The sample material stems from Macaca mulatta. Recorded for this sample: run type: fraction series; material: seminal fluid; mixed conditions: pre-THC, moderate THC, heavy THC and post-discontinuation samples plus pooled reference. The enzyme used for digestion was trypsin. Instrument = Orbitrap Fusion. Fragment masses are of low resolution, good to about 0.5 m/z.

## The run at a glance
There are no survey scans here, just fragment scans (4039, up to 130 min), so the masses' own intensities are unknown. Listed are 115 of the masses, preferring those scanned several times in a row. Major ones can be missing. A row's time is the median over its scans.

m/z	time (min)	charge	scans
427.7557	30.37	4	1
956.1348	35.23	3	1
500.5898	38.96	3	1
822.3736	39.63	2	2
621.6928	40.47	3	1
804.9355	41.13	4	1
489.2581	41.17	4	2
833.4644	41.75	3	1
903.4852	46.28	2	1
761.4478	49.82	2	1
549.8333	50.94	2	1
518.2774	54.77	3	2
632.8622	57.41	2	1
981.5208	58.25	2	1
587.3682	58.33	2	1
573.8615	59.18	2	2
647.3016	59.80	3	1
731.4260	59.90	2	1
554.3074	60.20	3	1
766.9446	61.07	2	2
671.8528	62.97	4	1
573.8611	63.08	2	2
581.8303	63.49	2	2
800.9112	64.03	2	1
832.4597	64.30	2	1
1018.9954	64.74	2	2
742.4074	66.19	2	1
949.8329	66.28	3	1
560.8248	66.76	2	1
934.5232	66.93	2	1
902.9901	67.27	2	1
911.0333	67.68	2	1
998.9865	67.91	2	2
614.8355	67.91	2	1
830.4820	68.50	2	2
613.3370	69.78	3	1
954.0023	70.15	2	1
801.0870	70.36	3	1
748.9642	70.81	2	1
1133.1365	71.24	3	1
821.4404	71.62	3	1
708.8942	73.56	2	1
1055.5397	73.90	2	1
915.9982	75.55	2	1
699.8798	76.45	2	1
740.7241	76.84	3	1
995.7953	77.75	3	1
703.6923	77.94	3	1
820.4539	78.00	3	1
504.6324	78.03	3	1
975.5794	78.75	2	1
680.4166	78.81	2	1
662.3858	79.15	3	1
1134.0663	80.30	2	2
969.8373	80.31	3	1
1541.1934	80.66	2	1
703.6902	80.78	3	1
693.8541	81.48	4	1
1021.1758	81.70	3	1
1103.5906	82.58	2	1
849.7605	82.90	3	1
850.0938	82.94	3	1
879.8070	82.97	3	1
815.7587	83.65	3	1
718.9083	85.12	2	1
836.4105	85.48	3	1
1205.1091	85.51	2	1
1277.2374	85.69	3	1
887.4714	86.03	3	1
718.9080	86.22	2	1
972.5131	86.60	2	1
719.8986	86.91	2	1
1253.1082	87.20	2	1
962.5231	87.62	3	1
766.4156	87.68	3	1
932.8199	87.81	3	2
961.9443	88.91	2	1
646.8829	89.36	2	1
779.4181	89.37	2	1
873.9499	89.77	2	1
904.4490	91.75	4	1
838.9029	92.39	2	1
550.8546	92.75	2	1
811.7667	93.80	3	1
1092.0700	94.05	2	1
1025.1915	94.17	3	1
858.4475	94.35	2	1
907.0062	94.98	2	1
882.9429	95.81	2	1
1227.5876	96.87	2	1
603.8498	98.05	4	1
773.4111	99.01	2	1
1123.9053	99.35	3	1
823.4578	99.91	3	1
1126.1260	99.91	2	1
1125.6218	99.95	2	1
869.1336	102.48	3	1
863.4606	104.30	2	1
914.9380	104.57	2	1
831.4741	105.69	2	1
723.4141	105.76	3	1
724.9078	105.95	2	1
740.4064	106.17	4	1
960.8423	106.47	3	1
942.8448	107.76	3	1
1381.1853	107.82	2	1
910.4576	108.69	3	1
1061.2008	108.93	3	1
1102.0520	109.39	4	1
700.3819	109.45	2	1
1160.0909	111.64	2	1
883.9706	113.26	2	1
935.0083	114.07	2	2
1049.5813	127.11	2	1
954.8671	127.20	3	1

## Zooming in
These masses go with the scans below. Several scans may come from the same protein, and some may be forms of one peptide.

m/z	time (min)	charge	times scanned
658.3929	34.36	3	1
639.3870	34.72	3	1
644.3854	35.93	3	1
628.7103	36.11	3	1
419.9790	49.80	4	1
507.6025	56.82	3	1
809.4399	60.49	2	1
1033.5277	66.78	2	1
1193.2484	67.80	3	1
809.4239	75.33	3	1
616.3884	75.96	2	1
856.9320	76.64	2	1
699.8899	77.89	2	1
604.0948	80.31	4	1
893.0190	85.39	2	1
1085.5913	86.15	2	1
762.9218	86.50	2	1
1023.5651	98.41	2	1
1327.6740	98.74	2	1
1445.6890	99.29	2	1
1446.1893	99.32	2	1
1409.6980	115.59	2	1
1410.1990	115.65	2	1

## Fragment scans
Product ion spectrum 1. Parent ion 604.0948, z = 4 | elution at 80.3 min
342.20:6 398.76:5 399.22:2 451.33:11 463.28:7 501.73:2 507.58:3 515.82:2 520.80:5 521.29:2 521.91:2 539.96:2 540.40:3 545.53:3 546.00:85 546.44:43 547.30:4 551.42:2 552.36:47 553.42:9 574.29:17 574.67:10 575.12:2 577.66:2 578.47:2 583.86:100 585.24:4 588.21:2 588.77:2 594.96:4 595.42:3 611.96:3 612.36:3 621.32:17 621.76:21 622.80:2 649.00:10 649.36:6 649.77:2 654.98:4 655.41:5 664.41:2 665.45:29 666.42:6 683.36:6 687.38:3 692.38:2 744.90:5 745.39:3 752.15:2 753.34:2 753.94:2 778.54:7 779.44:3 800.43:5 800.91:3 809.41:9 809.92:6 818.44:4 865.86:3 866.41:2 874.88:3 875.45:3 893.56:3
Assignments: no assignments
Match: unidentified

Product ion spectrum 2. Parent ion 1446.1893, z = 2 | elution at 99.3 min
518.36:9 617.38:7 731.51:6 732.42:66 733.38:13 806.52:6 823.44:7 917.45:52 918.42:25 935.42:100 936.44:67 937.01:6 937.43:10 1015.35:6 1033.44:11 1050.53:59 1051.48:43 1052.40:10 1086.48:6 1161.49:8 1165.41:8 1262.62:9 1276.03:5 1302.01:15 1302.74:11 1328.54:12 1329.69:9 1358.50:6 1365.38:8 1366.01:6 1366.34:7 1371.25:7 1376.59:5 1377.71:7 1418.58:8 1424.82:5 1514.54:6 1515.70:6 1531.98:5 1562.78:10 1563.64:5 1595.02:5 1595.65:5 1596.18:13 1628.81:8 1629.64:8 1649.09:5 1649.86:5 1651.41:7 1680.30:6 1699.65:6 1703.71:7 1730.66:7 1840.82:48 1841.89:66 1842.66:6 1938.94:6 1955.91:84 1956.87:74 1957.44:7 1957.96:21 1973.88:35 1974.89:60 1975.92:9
Assignments:
mz,ion
935.42,y9+
1050.53,y10+ +N(+0.98)
1165.41,y11+ +D
1328.54,y12+ +Y
1514.54,y13+ +W
1628.81,y14+ +N
1973.88,y17+ +PFT
518.36,b2+ +(+304.21)-NV
617.38,b3+ +V
732.42,b4+ +D
1377.71,b10+
1841.89,b13+ +WYD
917.45,y9-H2O+
1033.44,y10-NH3+
1938.94,b14-H2O+
733.38,b4+ M+1
936.44,y9+ M+1
1051.48,y10+ M+1
1329.69,y12+ M+1
1515.70,y13+ M+1
1629.64,y14+ M+1
Match: (+304.21)-NVVDGEPFTNWYDN(+0.98)GSNQVAFGR (prob. 0.90)
From: Alpha-amylase (AMY2B, H9EX43) (or a close relative)

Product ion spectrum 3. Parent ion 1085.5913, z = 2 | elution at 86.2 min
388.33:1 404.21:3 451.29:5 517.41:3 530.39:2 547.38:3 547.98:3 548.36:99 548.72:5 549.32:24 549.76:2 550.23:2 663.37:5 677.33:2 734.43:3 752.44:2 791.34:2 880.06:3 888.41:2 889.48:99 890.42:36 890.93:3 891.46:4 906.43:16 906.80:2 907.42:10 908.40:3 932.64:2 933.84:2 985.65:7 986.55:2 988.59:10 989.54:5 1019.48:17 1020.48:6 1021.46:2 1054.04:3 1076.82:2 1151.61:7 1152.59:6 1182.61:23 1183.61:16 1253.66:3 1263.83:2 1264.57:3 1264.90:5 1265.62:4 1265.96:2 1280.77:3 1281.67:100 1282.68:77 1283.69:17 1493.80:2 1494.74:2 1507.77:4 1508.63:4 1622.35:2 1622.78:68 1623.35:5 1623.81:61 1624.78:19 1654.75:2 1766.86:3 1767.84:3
Assignments:
mz,ion
451.29,y1+ +K(+304.21)
548.36,y2+ +P
663.37,y3+ +D
889.48,y5+ +PE
988.59,y6+ +V
1151.61,y7+ +Y
1493.80,y11+
1766.86,y13+ +LC(+57.02)
404.21,b1+ +(+304.21)-V
517.41,b2+ +L
677.33,b3+ +C(+57.02)
734.43,b4+ +G
906.43,b6+ +GD
1019.48,b7+ +I
1182.61,b8+ +Y
1281.67,b9+ +V
1507.77,b11+ +PE
1622.78,b12+ +D
530.39,y2-H2O+
888.41,b6-H2O+
1253.66,a9+
890.42,y5+ M+1
989.54,y6+ M+1
1020.48,b7+ M+1
1152.59,y7+ M+1
1183.61,b8+ M+1
1282.68,b9+ M+1
1494.74,y11+ M+1
1508.63,b11+ M+1
1767.84,y13+ M+1
Match: (+304.21)-VLC(+57.02)GGDIYVPEDPK(+304.21) (prob. 0.99)
From: 4-trimethylaminobutyraldehyde dehydrogenase (ALDH9A1, G7MF77)

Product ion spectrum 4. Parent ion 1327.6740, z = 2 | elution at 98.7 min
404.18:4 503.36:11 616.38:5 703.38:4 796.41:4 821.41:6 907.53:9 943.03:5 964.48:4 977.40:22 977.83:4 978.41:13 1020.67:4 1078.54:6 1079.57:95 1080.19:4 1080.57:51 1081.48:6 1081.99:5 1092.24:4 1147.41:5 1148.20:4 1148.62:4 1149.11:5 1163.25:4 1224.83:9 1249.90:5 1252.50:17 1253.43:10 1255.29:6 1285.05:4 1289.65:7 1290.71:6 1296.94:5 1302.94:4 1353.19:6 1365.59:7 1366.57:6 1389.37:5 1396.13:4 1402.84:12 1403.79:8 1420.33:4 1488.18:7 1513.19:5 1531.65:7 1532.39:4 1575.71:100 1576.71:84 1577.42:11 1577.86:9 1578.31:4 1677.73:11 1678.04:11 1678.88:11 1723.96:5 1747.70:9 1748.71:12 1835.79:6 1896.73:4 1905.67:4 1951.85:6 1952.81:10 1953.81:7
Assignments:
mz,ion
977.40,y9+
1252.50,y11+ +C(+57.02)D
1365.59,y12+ +I
1575.71,y14+ +PL
1747.70,y16+ +GD
1951.85,y18+ +GF
404.18,b1+ +(+304.21)-V
503.36,b2+ +V
616.38,b3+ +I
703.38,b4+ +S
907.53,b6+ +GF
964.48,b7+ +G
1079.57,b8+ +D
1289.65,b10+ +PL
1402.84,b11+ +I
1677.73,b13+ +C(+57.02)D
1253.43,y11+ M+1
1290.71,b10+ M+1
1366.57,y12+ M+1
1403.79,b11+ M+1
1576.71,y14+ M+1
Match: (+304.21)-VVISGFGDPLIC(+57.02)DNQVSTGDTR (prob. 0.99)
From: Agrin (AGRN, A0A1D5QLN8)

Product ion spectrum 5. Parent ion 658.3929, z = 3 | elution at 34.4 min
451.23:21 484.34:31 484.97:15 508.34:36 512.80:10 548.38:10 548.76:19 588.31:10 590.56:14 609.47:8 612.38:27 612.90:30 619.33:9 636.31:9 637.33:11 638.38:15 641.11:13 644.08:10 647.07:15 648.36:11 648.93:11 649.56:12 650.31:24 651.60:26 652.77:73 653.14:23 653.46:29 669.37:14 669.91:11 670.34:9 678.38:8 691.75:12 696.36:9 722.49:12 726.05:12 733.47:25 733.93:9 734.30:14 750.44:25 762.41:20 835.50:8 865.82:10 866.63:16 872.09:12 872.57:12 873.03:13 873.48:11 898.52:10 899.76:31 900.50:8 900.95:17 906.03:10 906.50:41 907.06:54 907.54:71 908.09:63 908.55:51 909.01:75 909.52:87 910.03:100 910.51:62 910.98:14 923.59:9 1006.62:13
Assignments:
mz,ion
451.23,y1+ +K(+304.21)
508.34,y2+ +G
636.31,y3+ +Q
750.44,y4+ +N
484.34,b3++ +(+304.21)-K(+304.21)TE
548.38,b5++ +GA
612.38,b6++ +Q
669.37,b7++ +N
619.33,y3-NH3+ or y9++
733.47,b8++ or y4-NH3+
1006.62,y7+ or b4-H2O+
652.77,precursor-H2O+++
Match: (+304.21)-K(+304.21)TEGAQNQGK(+304.21) (prob. 0.99)
From: Ribosome-binding protein 1 (RRBP1, F6TEB4)

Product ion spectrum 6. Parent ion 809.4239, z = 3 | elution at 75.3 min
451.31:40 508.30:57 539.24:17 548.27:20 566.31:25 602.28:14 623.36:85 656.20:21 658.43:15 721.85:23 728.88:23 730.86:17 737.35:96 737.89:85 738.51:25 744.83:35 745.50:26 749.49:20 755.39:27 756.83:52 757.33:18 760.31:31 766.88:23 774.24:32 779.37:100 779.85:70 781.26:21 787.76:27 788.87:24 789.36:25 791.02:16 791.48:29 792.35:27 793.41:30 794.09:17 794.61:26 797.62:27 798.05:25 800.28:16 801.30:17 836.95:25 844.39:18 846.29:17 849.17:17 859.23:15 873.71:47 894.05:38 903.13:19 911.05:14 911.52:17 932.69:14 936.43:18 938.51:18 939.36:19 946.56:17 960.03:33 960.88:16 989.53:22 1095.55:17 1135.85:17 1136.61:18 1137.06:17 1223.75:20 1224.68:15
Assignments:
mz,ion
451.31,y1+ +K(+304.21)
508.30,y2+ +G
623.36,y3+ +D
938.51,y5+ +EW
894.05,y13++
755.39,b4+
1095.55,b8+
548.27,b8++
1223.75,b9+ +Q
744.83,b11++ +HQ
960.03,b14++ +EWD
737.35,b4-H2O+
1224.68,b9+ M+1
Match: (+304.21)-SFTDGALVQHQEWDGK(+304.21) (prob. 0.99)
From: Fatty acid binding protein 5 (FABP5, F6YIY5)

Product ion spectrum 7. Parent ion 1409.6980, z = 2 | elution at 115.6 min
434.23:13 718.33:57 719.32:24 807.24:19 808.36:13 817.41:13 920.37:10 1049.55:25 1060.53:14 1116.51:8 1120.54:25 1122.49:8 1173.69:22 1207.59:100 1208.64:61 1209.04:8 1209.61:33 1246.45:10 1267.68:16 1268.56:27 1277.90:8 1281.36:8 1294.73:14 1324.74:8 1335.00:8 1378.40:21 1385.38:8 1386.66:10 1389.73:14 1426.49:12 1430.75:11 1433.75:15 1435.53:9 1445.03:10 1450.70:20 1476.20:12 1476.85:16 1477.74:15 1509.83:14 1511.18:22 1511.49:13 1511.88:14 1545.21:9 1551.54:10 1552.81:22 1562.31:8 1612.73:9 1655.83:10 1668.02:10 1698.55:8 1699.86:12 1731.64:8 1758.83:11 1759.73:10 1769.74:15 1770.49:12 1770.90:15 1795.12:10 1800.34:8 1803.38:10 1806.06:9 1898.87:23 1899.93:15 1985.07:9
Assignments:
mz,ion
718.33,y6+
817.41,y7+ +V
1060.53,y9+ +NE
1173.69,y10+ +L
1769.74,y15+
1898.87,y16+ +E
434.23,b1+ +(+304.21)-E
920.37,b5+
1049.55,b6+ +E
1120.54,b7+ +A
1267.68,b8+ +F
1430.75,b9+ +Y
1758.83,b12+ +TNL
719.32,y6+ M+1
1759.73,b12+ M+1
1899.93,y16+ M+1
Match: (+304.21)-EPFELEAFYTNLNEVPYPDAR (prob. 0.99)
From: Heat shock 70 kDa protein 4L (HSPA4L, A0A1D5R641)

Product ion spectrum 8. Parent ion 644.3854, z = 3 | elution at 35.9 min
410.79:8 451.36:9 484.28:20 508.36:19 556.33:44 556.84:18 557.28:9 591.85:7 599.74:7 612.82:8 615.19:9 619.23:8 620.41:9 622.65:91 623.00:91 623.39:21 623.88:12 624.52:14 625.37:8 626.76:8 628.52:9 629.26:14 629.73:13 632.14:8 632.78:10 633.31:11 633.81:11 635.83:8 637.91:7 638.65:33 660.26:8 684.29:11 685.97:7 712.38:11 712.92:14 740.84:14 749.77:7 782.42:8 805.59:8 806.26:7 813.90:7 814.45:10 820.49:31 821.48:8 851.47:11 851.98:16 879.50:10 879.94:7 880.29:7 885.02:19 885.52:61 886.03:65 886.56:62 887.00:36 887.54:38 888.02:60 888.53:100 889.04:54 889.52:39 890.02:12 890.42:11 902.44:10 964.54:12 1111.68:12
Assignments:
mz,ion
451.36,y1+ +K(+304.21)
508.36,y2+ +G
820.49,y5+ +PSQ
410.79,y5++
964.54,y7+ +GS
484.28,b3++ +(+304.21)-K(+304.21)TE
1111.68,b5+ +GS
556.33,b5++
712.38,b8++ +PSQ
740.84,b9++ +G
619.23,y3-NH3+
638.65,precursor-H2O+++
821.48,y5+ M+1
Match: (+304.21)-K(+304.21)TEGSPSQGK(+304.21) (prob. 0.90)
From: Ribosome-binding protein 1 (RRBP1, F6TEB4)

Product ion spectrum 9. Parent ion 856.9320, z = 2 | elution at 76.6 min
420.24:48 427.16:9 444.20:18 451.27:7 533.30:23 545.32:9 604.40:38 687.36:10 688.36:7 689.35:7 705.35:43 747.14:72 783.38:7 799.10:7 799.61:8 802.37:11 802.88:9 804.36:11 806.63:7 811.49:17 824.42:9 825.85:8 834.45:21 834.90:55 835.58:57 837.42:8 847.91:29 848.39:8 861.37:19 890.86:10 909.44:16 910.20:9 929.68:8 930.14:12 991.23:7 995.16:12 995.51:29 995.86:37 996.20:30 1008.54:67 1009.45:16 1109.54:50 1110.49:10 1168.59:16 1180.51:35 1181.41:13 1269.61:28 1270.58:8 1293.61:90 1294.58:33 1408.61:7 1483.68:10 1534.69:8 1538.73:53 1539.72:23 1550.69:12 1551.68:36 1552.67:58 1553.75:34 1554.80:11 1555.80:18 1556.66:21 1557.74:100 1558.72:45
Assignments:
mz,ion
444.20,y4+
545.32,y5+ +T
804.36,y7+ +VC(+57.02)
861.37,y8+ +G
1109.54,y10+ +TF
1180.51,y11+ +A
1293.61,y12+ +L
420.24,b1+ +(+304.21)-D
533.30,b2+ +L
604.40,b3+ +A
909.44,b6+ +TFG
1168.59,b8+ +VC(+57.02)
1269.61,b9+ +T
1538.73,b12+ +PGD
427.16,y4-NH3+
687.36,b4-H2O+
834.45,b5-H2O+
824.42,a5+
705.35,b4+ or y6+
1008.54,b7+ or y9+
847.91,precursor-H2O++
1110.49,y10+ M+1
1181.41,y11+ M+1
1270.58,b9+ M+1
1294.58,y12+ M+1
1539.72,b12+ M+1
Match: (+304.21)-DLATFGVC(+57.02)TPGDR (prob. 0.99)
From: Muellerian-inhibiting factor (AMH, A0A5F8A0I7)

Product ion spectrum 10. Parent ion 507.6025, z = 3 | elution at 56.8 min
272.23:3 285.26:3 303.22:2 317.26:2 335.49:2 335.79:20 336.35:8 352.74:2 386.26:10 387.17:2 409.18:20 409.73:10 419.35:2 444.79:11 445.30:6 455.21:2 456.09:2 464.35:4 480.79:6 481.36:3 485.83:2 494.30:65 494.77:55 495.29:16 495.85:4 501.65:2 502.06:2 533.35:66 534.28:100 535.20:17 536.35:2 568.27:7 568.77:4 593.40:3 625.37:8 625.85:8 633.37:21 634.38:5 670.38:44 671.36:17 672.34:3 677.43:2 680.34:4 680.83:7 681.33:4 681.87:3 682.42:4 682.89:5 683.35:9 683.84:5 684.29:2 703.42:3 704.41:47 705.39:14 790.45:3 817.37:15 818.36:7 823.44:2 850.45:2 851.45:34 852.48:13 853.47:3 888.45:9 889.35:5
Assignments:
mz,ion
272.23,y2+ +PR
386.26,y3+ +N
533.35,y4+ +F
670.38,y5+ +H
335.79,y5++
817.37,y6+ +F
409.18,y6++
888.45,y7+ +A
444.79,y7++
494.30,y8++ +V
419.35,b1+ +(+304.21)-N
534.28,b2+ +D
633.37,b3+ +V
704.41,b4+ +A
851.45,b5+ +F
568.27,b7++ +HF
625.37,b8++ +N
387.17,y3+ M+1
535.20,b2+ M+1
634.38,b3+ M+1
671.36,y5+ M+1
705.39,b4+ M+1
818.36,y6+ M+1
852.48,b5+ M+1
889.35,y7+ M+1
Match: (+304.21)-NDVAFHFNPR (prob. 0.99)
From: Galectin (LGALS3, G7MXY8)

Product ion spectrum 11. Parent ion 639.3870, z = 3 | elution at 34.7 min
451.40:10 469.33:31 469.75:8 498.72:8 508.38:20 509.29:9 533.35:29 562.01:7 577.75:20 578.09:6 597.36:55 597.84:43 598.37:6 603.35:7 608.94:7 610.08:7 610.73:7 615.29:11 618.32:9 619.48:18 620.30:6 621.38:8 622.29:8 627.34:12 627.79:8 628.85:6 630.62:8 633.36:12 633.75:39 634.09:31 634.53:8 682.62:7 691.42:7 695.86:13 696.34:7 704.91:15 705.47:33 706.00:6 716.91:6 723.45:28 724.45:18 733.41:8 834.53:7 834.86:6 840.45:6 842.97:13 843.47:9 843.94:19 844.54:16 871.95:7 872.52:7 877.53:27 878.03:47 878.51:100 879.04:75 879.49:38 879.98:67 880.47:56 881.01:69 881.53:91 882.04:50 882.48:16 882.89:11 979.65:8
Assignments:
mz,ion
451.40,y1+ +K(+304.21)
508.38,y2+ +G
723.45,y4+ +SQ
979.65,y7+ +GAQ
469.33,b3++ +(+304.21)-K(+304.21)AE
533.35,b5++ +GA
597.36,b6++ +Q
704.91,b8++ +SQ
733.41,b9++ +G
618.32,y3-H2O+
695.86,b8-H2O++
633.75,precursor-H2O+++
509.29,y2+ M+1
Match: (+304.21)-K(+304.21)AEGAQSQGK(+304.21) (prob. 0.95)
From: Ribosome-binding protein 1 (RRBP1, F6TEB4)

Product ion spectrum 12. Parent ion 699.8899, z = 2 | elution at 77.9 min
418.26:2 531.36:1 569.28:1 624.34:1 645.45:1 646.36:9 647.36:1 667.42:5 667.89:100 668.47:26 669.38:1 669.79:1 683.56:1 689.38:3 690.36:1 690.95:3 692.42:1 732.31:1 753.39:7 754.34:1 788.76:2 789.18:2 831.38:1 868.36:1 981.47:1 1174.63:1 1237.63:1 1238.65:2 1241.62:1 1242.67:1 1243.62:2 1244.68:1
Assignments:
mz,ion
753.39,y7+
646.36,b3+ +(+304.21)-LID
690.95,precursor-H2O++
647.36,b3+ M+1
754.34,y7+ M+1
Match: (+304.21)-LIDM(+15.99)GVAGFR (prob. 0.90)
From: Alpha-amylase (AMY2B, H9EX43)

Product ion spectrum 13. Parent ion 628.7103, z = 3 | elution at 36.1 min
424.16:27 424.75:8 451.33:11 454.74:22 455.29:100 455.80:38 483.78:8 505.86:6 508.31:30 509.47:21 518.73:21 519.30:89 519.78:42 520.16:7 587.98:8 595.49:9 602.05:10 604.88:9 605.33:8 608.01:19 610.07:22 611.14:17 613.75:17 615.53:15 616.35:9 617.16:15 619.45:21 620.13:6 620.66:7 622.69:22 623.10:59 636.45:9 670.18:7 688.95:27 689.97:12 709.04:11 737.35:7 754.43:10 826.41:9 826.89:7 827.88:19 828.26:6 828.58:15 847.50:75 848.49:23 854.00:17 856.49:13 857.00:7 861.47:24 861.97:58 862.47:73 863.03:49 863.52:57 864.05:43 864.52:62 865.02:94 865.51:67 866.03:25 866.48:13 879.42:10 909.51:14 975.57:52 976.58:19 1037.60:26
Assignments:
mz,ion
451.33,y1+ +K(+304.21)
508.31,y2+ +G
636.45,y3+ +Q
847.50,y5+ +PN
424.16,y5++
975.57,y7+ +GA
737.35,b1+ +(+304.21)-K(+304.21)
909.51,b3+ +GD
455.29,b3++
483.78,b4++ +G
1037.60,b5+ +A
519.30,b5++
688.95,b8++ +PNQ
623.10,precursor-H2O+++
848.49,y5+ M+1
976.58,y7+ M+1
Match: (+304.21)-K(+304.21)GDGAPNQGK(+304.21) (prob. 0.99)
From: Ribosome-binding protein 1 (RRBP1, F6TEB4)

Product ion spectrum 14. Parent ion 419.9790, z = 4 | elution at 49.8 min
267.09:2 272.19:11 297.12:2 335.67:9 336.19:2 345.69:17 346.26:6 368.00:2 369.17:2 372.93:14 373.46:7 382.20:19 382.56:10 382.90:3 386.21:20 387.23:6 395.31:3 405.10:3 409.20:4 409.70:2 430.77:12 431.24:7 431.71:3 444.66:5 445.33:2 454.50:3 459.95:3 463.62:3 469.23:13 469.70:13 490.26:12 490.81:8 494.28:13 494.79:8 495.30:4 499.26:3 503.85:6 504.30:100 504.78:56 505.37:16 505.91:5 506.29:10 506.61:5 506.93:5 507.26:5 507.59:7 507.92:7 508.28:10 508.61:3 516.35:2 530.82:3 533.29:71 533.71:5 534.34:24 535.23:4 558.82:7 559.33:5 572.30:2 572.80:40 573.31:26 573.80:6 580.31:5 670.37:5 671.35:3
Relative to scan 10, the neutral mass is about 156.10 Da heavier. Recurring here: scan 10's y2+, y3+, y4+, y5+, y5++ and y8++.
Assignments:
mz,ion
272.19,y2+ +PR
386.21,y3+ +N
533.29,y4+ +F
670.37,y5+ +H
335.67,y5++
494.28,y8++ +VAF
345.69,b3++ +(+304.21)-RND
430.77,b5++ +VA
504.30,b6++ +F
572.80,b7++ +H
382.56,b7+++
387.23,y3+ M+1
671.35,y5+ M+1
Match: (+304.21)-RNDVAFHFNPR (prob. 0.99)
From: Galectin (LGALS3, G7MXY8)

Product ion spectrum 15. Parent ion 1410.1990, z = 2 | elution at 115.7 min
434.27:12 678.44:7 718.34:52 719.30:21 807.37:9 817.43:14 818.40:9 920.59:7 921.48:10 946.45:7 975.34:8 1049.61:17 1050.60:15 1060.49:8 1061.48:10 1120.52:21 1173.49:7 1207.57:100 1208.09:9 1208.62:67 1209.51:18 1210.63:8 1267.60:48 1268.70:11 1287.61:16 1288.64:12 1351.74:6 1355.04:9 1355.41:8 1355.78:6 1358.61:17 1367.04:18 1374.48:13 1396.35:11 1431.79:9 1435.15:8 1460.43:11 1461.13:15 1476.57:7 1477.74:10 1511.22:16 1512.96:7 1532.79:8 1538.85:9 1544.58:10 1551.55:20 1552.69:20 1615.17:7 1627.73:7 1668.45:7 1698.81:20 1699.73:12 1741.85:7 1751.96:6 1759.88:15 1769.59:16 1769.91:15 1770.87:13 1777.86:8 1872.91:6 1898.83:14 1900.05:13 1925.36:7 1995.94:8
Assignments:
mz,ion
718.34,y6+
817.43,y7+ +V
946.45,y8+ +E
1060.49,y9+ +N
1173.49,y10+ +L
1287.61,y11+ +N
1698.81,y14+ +FYT
1769.91,y15+ +A
1898.83,y16+ +E
434.27,b1+ +(+304.21)-E
678.44,b3+ +PF
807.37,b4+ +E
920.59,b5+ +L
1049.61,b6+ +E
1120.52,b7+ +A
1267.60,b8+ +F
1872.91,b13+
1751.96,y15-H2O+
1627.73,b11-H2O+
1741.85,b12-NH3+
719.30,y6+ M+1
818.40,y7+ M+1
1268.70,b8+ M+1
1288.64,y11+ M+1
1699.73,y14+ M+1
1770.87,y15+ M+1
Match: (+304.21)-EPFELEAFYTNLNEVPYPDAR with an M+1 precursor (prob. 0.95)
From: Heat shock 70 kDa protein 4L (HSPA4L, A0A1D5R641)

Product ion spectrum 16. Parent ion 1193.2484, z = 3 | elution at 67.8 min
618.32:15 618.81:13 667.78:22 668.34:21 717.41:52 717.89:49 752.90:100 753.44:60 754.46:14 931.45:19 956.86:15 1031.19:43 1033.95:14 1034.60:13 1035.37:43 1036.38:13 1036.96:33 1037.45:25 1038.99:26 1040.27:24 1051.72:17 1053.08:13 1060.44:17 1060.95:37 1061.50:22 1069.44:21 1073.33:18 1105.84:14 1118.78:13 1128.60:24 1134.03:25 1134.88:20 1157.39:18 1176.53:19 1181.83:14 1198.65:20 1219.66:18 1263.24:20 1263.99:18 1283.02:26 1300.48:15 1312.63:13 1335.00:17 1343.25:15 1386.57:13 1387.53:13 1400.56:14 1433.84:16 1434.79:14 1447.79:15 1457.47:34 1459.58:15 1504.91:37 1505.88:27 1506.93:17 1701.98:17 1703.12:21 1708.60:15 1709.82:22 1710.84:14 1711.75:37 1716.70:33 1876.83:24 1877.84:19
Assignments:
mz,ion
1035.37,y8+
1198.65,y9+ +Y
1386.57,y11+ +ST
1457.47,y12+ +A
1716.70,y15+ +GSD
1876.83,y16+ +C(+57.02)
1036.96,y18++ +PV
618.32,b6++
1433.84,b8+ +VV
717.41,b8++
1504.91,b9+ +A
752.90,b9++
1060.95,b15++
1701.98,b26++
1034.60,b4-NH3+
931.45,y7-NH3+ or b12++
1051.72,b4+ or b15-H2O++
1036.38,y8+ M+1
1387.53,y11+ M+1
1434.79,b8+ M+1
1505.88,b9+ M+1
1877.84,y16+ M+1
Match: (+304.21)-K(+304.21)GPC(+57.02)PSVVAPVC(+57.02)GSDASTYSNEC(+57.02)ELQR with an M+1 precursor (prob. 0.95)
From: Agrin (AGRN, A0A1D5QLN8)

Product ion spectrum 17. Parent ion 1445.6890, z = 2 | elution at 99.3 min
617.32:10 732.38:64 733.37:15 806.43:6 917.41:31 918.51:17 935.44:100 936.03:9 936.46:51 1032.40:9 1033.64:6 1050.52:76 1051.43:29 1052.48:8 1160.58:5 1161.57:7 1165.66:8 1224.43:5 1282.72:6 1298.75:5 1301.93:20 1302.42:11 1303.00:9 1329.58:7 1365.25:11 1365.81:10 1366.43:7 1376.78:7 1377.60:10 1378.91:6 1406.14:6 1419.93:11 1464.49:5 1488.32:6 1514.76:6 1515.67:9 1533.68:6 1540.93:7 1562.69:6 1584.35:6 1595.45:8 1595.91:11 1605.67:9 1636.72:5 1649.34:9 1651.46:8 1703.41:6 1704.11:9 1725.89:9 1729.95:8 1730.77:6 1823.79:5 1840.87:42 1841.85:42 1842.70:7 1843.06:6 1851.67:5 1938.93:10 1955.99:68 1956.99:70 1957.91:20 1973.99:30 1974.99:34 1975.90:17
Against scan 2, the neutral mass is about 1.00 Da lighter. The peaks in common include scan 2's b3+, b4+, b10+ and y9+.
Assignments:
mz,ion
935.44,y9+
617.32,b3+ +(+304.21)-NVV
732.38,b4+ +D
1377.60,b10+
1955.99,b14+
917.41,y9-H2O+
1032.40,y10-NH3+
1823.79,b13-H2O+
1938.93,b14-NH3+
733.37,b4+ M+1
1956.99,b14+ M+1
Match: (+304.21)-NVVDGEPFTNWYDNGSNQVAFGR (prob. 0.60); or (+304.21)-NVVDGQPFTNWYDNGSNQVAFGR with an M+1 precursor (prob. 0.25)
From: Alpha-amylase (AMY2B, H9EX43) (or a close relative), if the peptide is right

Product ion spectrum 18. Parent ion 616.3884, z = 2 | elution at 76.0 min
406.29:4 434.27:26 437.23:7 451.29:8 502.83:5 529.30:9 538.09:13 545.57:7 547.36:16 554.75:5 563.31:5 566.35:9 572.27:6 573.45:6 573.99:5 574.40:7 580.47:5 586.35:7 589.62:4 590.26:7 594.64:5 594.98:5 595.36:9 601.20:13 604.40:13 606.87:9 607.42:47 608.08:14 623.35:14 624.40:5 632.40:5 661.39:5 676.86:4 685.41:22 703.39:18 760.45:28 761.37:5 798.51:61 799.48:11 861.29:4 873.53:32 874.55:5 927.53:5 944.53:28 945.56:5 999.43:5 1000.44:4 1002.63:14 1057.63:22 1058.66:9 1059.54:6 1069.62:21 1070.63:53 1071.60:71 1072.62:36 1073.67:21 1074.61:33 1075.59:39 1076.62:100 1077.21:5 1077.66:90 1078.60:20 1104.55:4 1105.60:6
Assignments:
mz,ion
685.41,y7+
798.51,y8+ +L
434.27,b1+ +(+304.21)-E
547.36,b2+ +L
604.40,b3+ +G
703.39,b4+ +V
760.45,b5+ +G
873.53,b6+ +I
944.53,b7+ +A
1057.63,b8+ +L
586.35,b3-H2O+
406.29,a1+
529.30,y5+ or b2-H2O+
607.42,precursor-H2O++
761.37,b5+ M+1
799.48,y8+ M+1
874.55,b6+ M+1
945.56,b7+ M+1
1058.66,b8+ M+1
Match: (+304.21)-ELGVGIALR (prob. 0.99)
From: Fatty acid binding protein 5 (FABP5, F6YIY5)

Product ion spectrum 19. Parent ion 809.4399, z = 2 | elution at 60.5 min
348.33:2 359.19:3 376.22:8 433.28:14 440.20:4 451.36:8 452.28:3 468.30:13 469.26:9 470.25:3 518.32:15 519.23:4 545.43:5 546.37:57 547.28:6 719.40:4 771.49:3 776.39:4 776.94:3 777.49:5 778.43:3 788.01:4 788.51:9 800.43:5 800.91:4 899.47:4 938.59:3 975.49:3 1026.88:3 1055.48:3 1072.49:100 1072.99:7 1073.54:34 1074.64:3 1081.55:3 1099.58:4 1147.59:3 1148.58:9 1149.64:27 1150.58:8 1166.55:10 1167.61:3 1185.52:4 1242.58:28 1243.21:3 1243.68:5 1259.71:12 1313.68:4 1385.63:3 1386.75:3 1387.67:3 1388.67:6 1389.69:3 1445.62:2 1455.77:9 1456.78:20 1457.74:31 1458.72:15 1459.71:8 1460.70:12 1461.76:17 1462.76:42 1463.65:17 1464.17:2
Assignments:
mz,ion
359.19,y3+ +PSR
519.23,y4+ +C(+57.02)
719.40,y6+ +SL
975.49,y9+ +GAQ
1072.49,y10+ +P
1185.52,y11+ +L
1242.58,y12+ +G
376.22,b1+ +(+304.21)-A
433.28,b2+ +G
546.37,b3+ +L
771.49,b6+ +PGA
899.47,b7+ +Q
1099.58,b9+ +SL
1259.71,b10+ +C(+57.02)
1055.48,y10-NH3+
1081.55,b9-H2O+
348.33,a1+
518.32,a3+
800.43,precursor-H2O++
547.28,b3+ M+1
Match: (+304.21)-AGLPGAQSLC(+57.02)PSR (prob. 0.99)
From: Muellerian-inhibiting factor (AMH, A0A5F8A0I7)

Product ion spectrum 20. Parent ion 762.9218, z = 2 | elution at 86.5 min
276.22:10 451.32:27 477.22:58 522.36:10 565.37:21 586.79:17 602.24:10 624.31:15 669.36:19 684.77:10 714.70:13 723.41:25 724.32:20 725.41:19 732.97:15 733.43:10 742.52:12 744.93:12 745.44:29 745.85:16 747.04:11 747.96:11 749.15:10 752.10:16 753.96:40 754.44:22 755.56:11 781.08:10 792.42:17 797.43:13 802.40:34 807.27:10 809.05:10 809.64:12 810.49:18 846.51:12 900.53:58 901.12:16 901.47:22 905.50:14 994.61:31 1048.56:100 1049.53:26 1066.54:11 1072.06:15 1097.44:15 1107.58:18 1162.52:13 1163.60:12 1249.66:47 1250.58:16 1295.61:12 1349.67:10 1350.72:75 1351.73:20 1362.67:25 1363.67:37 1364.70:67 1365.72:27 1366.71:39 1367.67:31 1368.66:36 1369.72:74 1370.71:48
Assignments:
mz,ion
602.24,y5+
802.40,y7+ +SL
901.47,y8+ +V
451.32,y8++
1048.56,y9+ +F
1163.60,y10+ +D
477.22,b2+ +(+304.21)-GD
624.31,b3+ +F
723.41,b4+ +V
810.49,b5+ +S
994.61,b7+ +LA
1107.58,b8+ +L
1350.72,b10+ +QD
792.42,b5-H2O+
905.50,b6-H2O+
753.96,precursor-H2O++
1049.53,y9+ M+1
1351.73,b10+ M+1
Match: (+304.21)-GDFVSLALQDR (prob. 0.99)
From: Agrin (AGRN, A0A1D5QLN8)

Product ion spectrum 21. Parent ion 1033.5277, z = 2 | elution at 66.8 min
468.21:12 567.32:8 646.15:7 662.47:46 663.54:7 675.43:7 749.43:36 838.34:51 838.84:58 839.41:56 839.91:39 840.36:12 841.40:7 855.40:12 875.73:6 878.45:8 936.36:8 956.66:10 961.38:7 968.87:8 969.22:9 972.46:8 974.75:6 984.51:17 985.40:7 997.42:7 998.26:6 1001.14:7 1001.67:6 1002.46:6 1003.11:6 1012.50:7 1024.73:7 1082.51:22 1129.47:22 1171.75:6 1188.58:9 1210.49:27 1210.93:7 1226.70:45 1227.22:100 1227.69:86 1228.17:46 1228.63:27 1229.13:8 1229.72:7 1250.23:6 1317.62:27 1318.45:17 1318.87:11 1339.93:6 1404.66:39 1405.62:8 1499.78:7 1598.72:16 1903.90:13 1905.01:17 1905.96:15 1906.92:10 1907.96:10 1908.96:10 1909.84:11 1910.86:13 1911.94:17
Assignments:
mz,ion
662.47,y4+
749.43,y5+ +S
878.45,y6+ +E
1082.51,y8+ +GF
1499.78,y11+ +C(+57.02)QE
468.21,b1+ +(+304.21)-Y
567.32,b2+ +V
855.40,b4+ +C(+57.02)Q
984.51,b5+ +E
1188.58,b7+ +GF
1317.62,b8+ +E
1404.66,b9+ +S
838.34,b4-NH3+
1598.72,y12+ or b12-NH3+
1024.73,precursor-H2O++
663.54,y4+ M+1
985.40,b5+ M+1
1318.45,b8+ M+1
1405.62,b9+ M+1
Match: (+304.21)-YVC(+57.02)QEGFESPGGK(+304.21) (prob. 0.99)
From: Sushi domain containing 1 (SUSD1, F7GWF2)

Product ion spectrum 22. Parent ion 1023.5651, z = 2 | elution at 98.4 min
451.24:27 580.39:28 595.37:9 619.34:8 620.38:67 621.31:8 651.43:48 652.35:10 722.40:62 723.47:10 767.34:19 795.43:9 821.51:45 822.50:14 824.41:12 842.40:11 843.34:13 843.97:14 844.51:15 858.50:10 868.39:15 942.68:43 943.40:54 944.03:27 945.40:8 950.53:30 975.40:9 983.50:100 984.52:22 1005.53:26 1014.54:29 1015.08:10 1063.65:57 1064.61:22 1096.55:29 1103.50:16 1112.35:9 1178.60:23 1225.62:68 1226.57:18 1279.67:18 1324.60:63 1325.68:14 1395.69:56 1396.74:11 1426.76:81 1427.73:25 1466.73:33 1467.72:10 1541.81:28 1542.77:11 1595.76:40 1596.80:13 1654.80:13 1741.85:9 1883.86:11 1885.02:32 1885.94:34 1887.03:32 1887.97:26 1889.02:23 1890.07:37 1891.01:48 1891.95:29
Assignments:
mz,ion
451.24,y1+ +K(+304.21)
580.39,y2+ +E
651.43,y3+ +A
722.40,y4+ +A
821.51,y5+ +V
950.53,y6+ +E
1063.65,y7+ +L
1178.60,y8+ +D
1279.67,y9+ +T
1426.76,y10+ +F
1541.81,y11+ +D
1654.80,y12+ +L
620.38,b3+ +(+304.21)-SLD
767.34,b4+ +F
868.39,b5+ +T
983.50,b6+ +D
1096.55,b7+ +L
1225.62,b8+ +E
1324.60,b9+ +V
1395.69,b10+ +A
1466.73,b11+ +A
1595.76,b12+ +E
1014.54,precursor-H2O++
621.31,b3+ M+1
652.35,y3+ M+1
723.47,y4+ M+1
822.50,y5+ M+1
984.52,b6+ M+1
1064.61,y7+ M+1
1226.57,b8+ M+1
1325.68,b9+ M+1
1396.74,b10+ M+1
1427.73,y10+ M+1
1467.72,b11+ M+1
1542.77,y11+ M+1
1596.80,b12+ M+1
Match: (+304.21)-SLDFTDLEVAAEK(+304.21) (prob. 0.99)
From: Angiotensinogen (AGT, G7MFR4)

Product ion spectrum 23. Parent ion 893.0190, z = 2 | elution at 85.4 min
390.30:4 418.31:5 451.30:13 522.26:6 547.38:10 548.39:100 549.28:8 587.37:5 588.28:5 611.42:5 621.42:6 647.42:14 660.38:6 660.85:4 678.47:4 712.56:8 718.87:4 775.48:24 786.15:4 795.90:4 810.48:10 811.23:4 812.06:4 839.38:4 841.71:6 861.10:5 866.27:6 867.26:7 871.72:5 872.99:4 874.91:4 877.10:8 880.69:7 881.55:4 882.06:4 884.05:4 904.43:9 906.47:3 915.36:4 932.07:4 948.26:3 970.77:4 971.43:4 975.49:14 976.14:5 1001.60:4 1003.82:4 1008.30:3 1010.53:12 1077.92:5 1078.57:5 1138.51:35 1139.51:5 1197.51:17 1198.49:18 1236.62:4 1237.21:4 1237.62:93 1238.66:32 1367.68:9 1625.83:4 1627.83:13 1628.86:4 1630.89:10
Assignments:
mz,ion
451.30,y1+ +K(+304.21)
548.39,y2+ +P
1367.68,y9+
418.31,b1+ +(+304.21)-L
678.47,b3+ +LM(+15.99)
906.47,b5+ +VE
1237.62,b8+ +TET
1236.62,y8-H2O+
660.38,b3-H2O+
390.30,a1+
884.05,precursor-H2O++
549.28,y2+ M+1
1238.66,b8+ M+1
Match: (+304.21)-LLM(+15.99)VETETPK(+304.21) (prob. 0.35); or other (prob. 0.65)
From: Zinc finger protein 112 (EGK_10721, G7NMA1), if the peptide is right

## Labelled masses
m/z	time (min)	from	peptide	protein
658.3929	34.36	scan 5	(+304.21)-K(+304.21)TEGAQNQGK(+304.21)	RRBP1
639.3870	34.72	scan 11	(+304.21)-K(+304.21)AEGAQSQGK(+304.21)	RRBP1
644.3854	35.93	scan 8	(+304.21)-K(+304.21)TEGSPSQGK(+304.21)	RRBP1
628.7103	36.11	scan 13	(+304.21)-K(+304.21)GDGAPNQGK(+304.21)	RRBP1
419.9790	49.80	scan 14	(+304.21)-RNDVAFHFNPR	LGALS3
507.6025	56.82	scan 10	(+304.21)-NDVAFHFNPR	LGALS3
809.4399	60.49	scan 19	(+304.21)-AGLPGAQSLC(+57.02)PSR	AMH
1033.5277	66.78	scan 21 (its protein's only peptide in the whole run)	(+304.21)-YVC(+57.02)QEGFESPGGK(+304.21)	SUSD1 (rests on one peptide)
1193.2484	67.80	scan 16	(+304.21)-K(+304.21)GPC(+57.02)PSVVAPVC(+57.02)GSDASTYSNEC(+57.02)ELQR with an M+1 precursor	AGRN
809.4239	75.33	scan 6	(+304.21)-SFTDGALVQHQEWDGK(+304.21)	FABP5
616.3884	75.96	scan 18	(+304.21)-ELGVGIALR	FABP5
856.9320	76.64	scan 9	(+304.21)-DLATFGVC(+57.02)TPGDR	AMH
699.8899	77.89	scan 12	(+304.21)-LIDM(+15.99)GVAGFR	AMY2B
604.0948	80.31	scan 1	not assigned	-
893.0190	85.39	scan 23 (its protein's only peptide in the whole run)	(+304.21)-LLM(+15.99)VETETPK(+304.21) (only a guess)	Zinc finger protein 112 (G7NMA1), if the peptide is right (rests on one peptide)
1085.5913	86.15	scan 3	(+304.21)-VLC(+57.02)GGDIYVPEDPK(+304.21)	ALDH9A1
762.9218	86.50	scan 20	(+304.21)-GDFVSLALQDR	AGRN
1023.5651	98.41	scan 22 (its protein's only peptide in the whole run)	(+304.21)-SLDFTDLEVAAEK(+304.21)	AGT (rests on one peptide)
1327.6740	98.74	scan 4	(+304.21)-VVISGFGDPLIC(+57.02)DNQVSTGDTR	AGRN
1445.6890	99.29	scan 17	(+304.21)-NVVDGEPFTNWYDNGSNQVAFGR (uncertain)	AMY2B (or a close relative), if the peptide is right
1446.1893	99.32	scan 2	(+304.21)-NVVDGEPFTNWYDN(+0.98)GSNQVAFGR	AMY2B (or a close relative)
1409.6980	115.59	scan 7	(+304.21)-EPFELEAFYTNLNEVPYPDAR	HSPA4L
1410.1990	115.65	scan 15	(+304.21)-EPFELEAFYTNLNEVPYPDAR with an M+1 precursor	HSPA4L

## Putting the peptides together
- Scans 2 and 12: 2 peptides of Alpha-amylase (AMY2B, H9EX43). These scans cover residues 201-210 and 414-436 of its 511 residues. 1 of the peptides could also come from a close relative. Scan 17 may belong here too.
- Scans 4, 16 and 20: 3 peptides of Agrin (AGRN, A0A1D5QLN8). These scans cover residues 91-112, 198-224 and 1687-1697 of its 2067 residues.
- Scans 5, 8, 11 and 13: 4 peptides of Ribosome-binding protein 1 (RRBP1, F6TEB4). These scans cover residues 381-390, 471-480, 569-578 and 599-608 of its 1548 residues.
- Scans 6 and 18: 2 peptides of Fatty acid binding protein 5 (FABP5, F6YIY5). These scans cover residues 25-33 and 88-103 of its 135 residues.
- Scans 9 and 19: 2 peptides of Muellerian-inhibiting factor (AMH, A0A5F8A0I7). These scans cover residues 96-108 and 181-193 of its 561 residues.
- Scans 10 and 14: 2 peptides of Galectin (LGALS3, G7MXY8). These scans cover residues 150-160 of its 248 residues.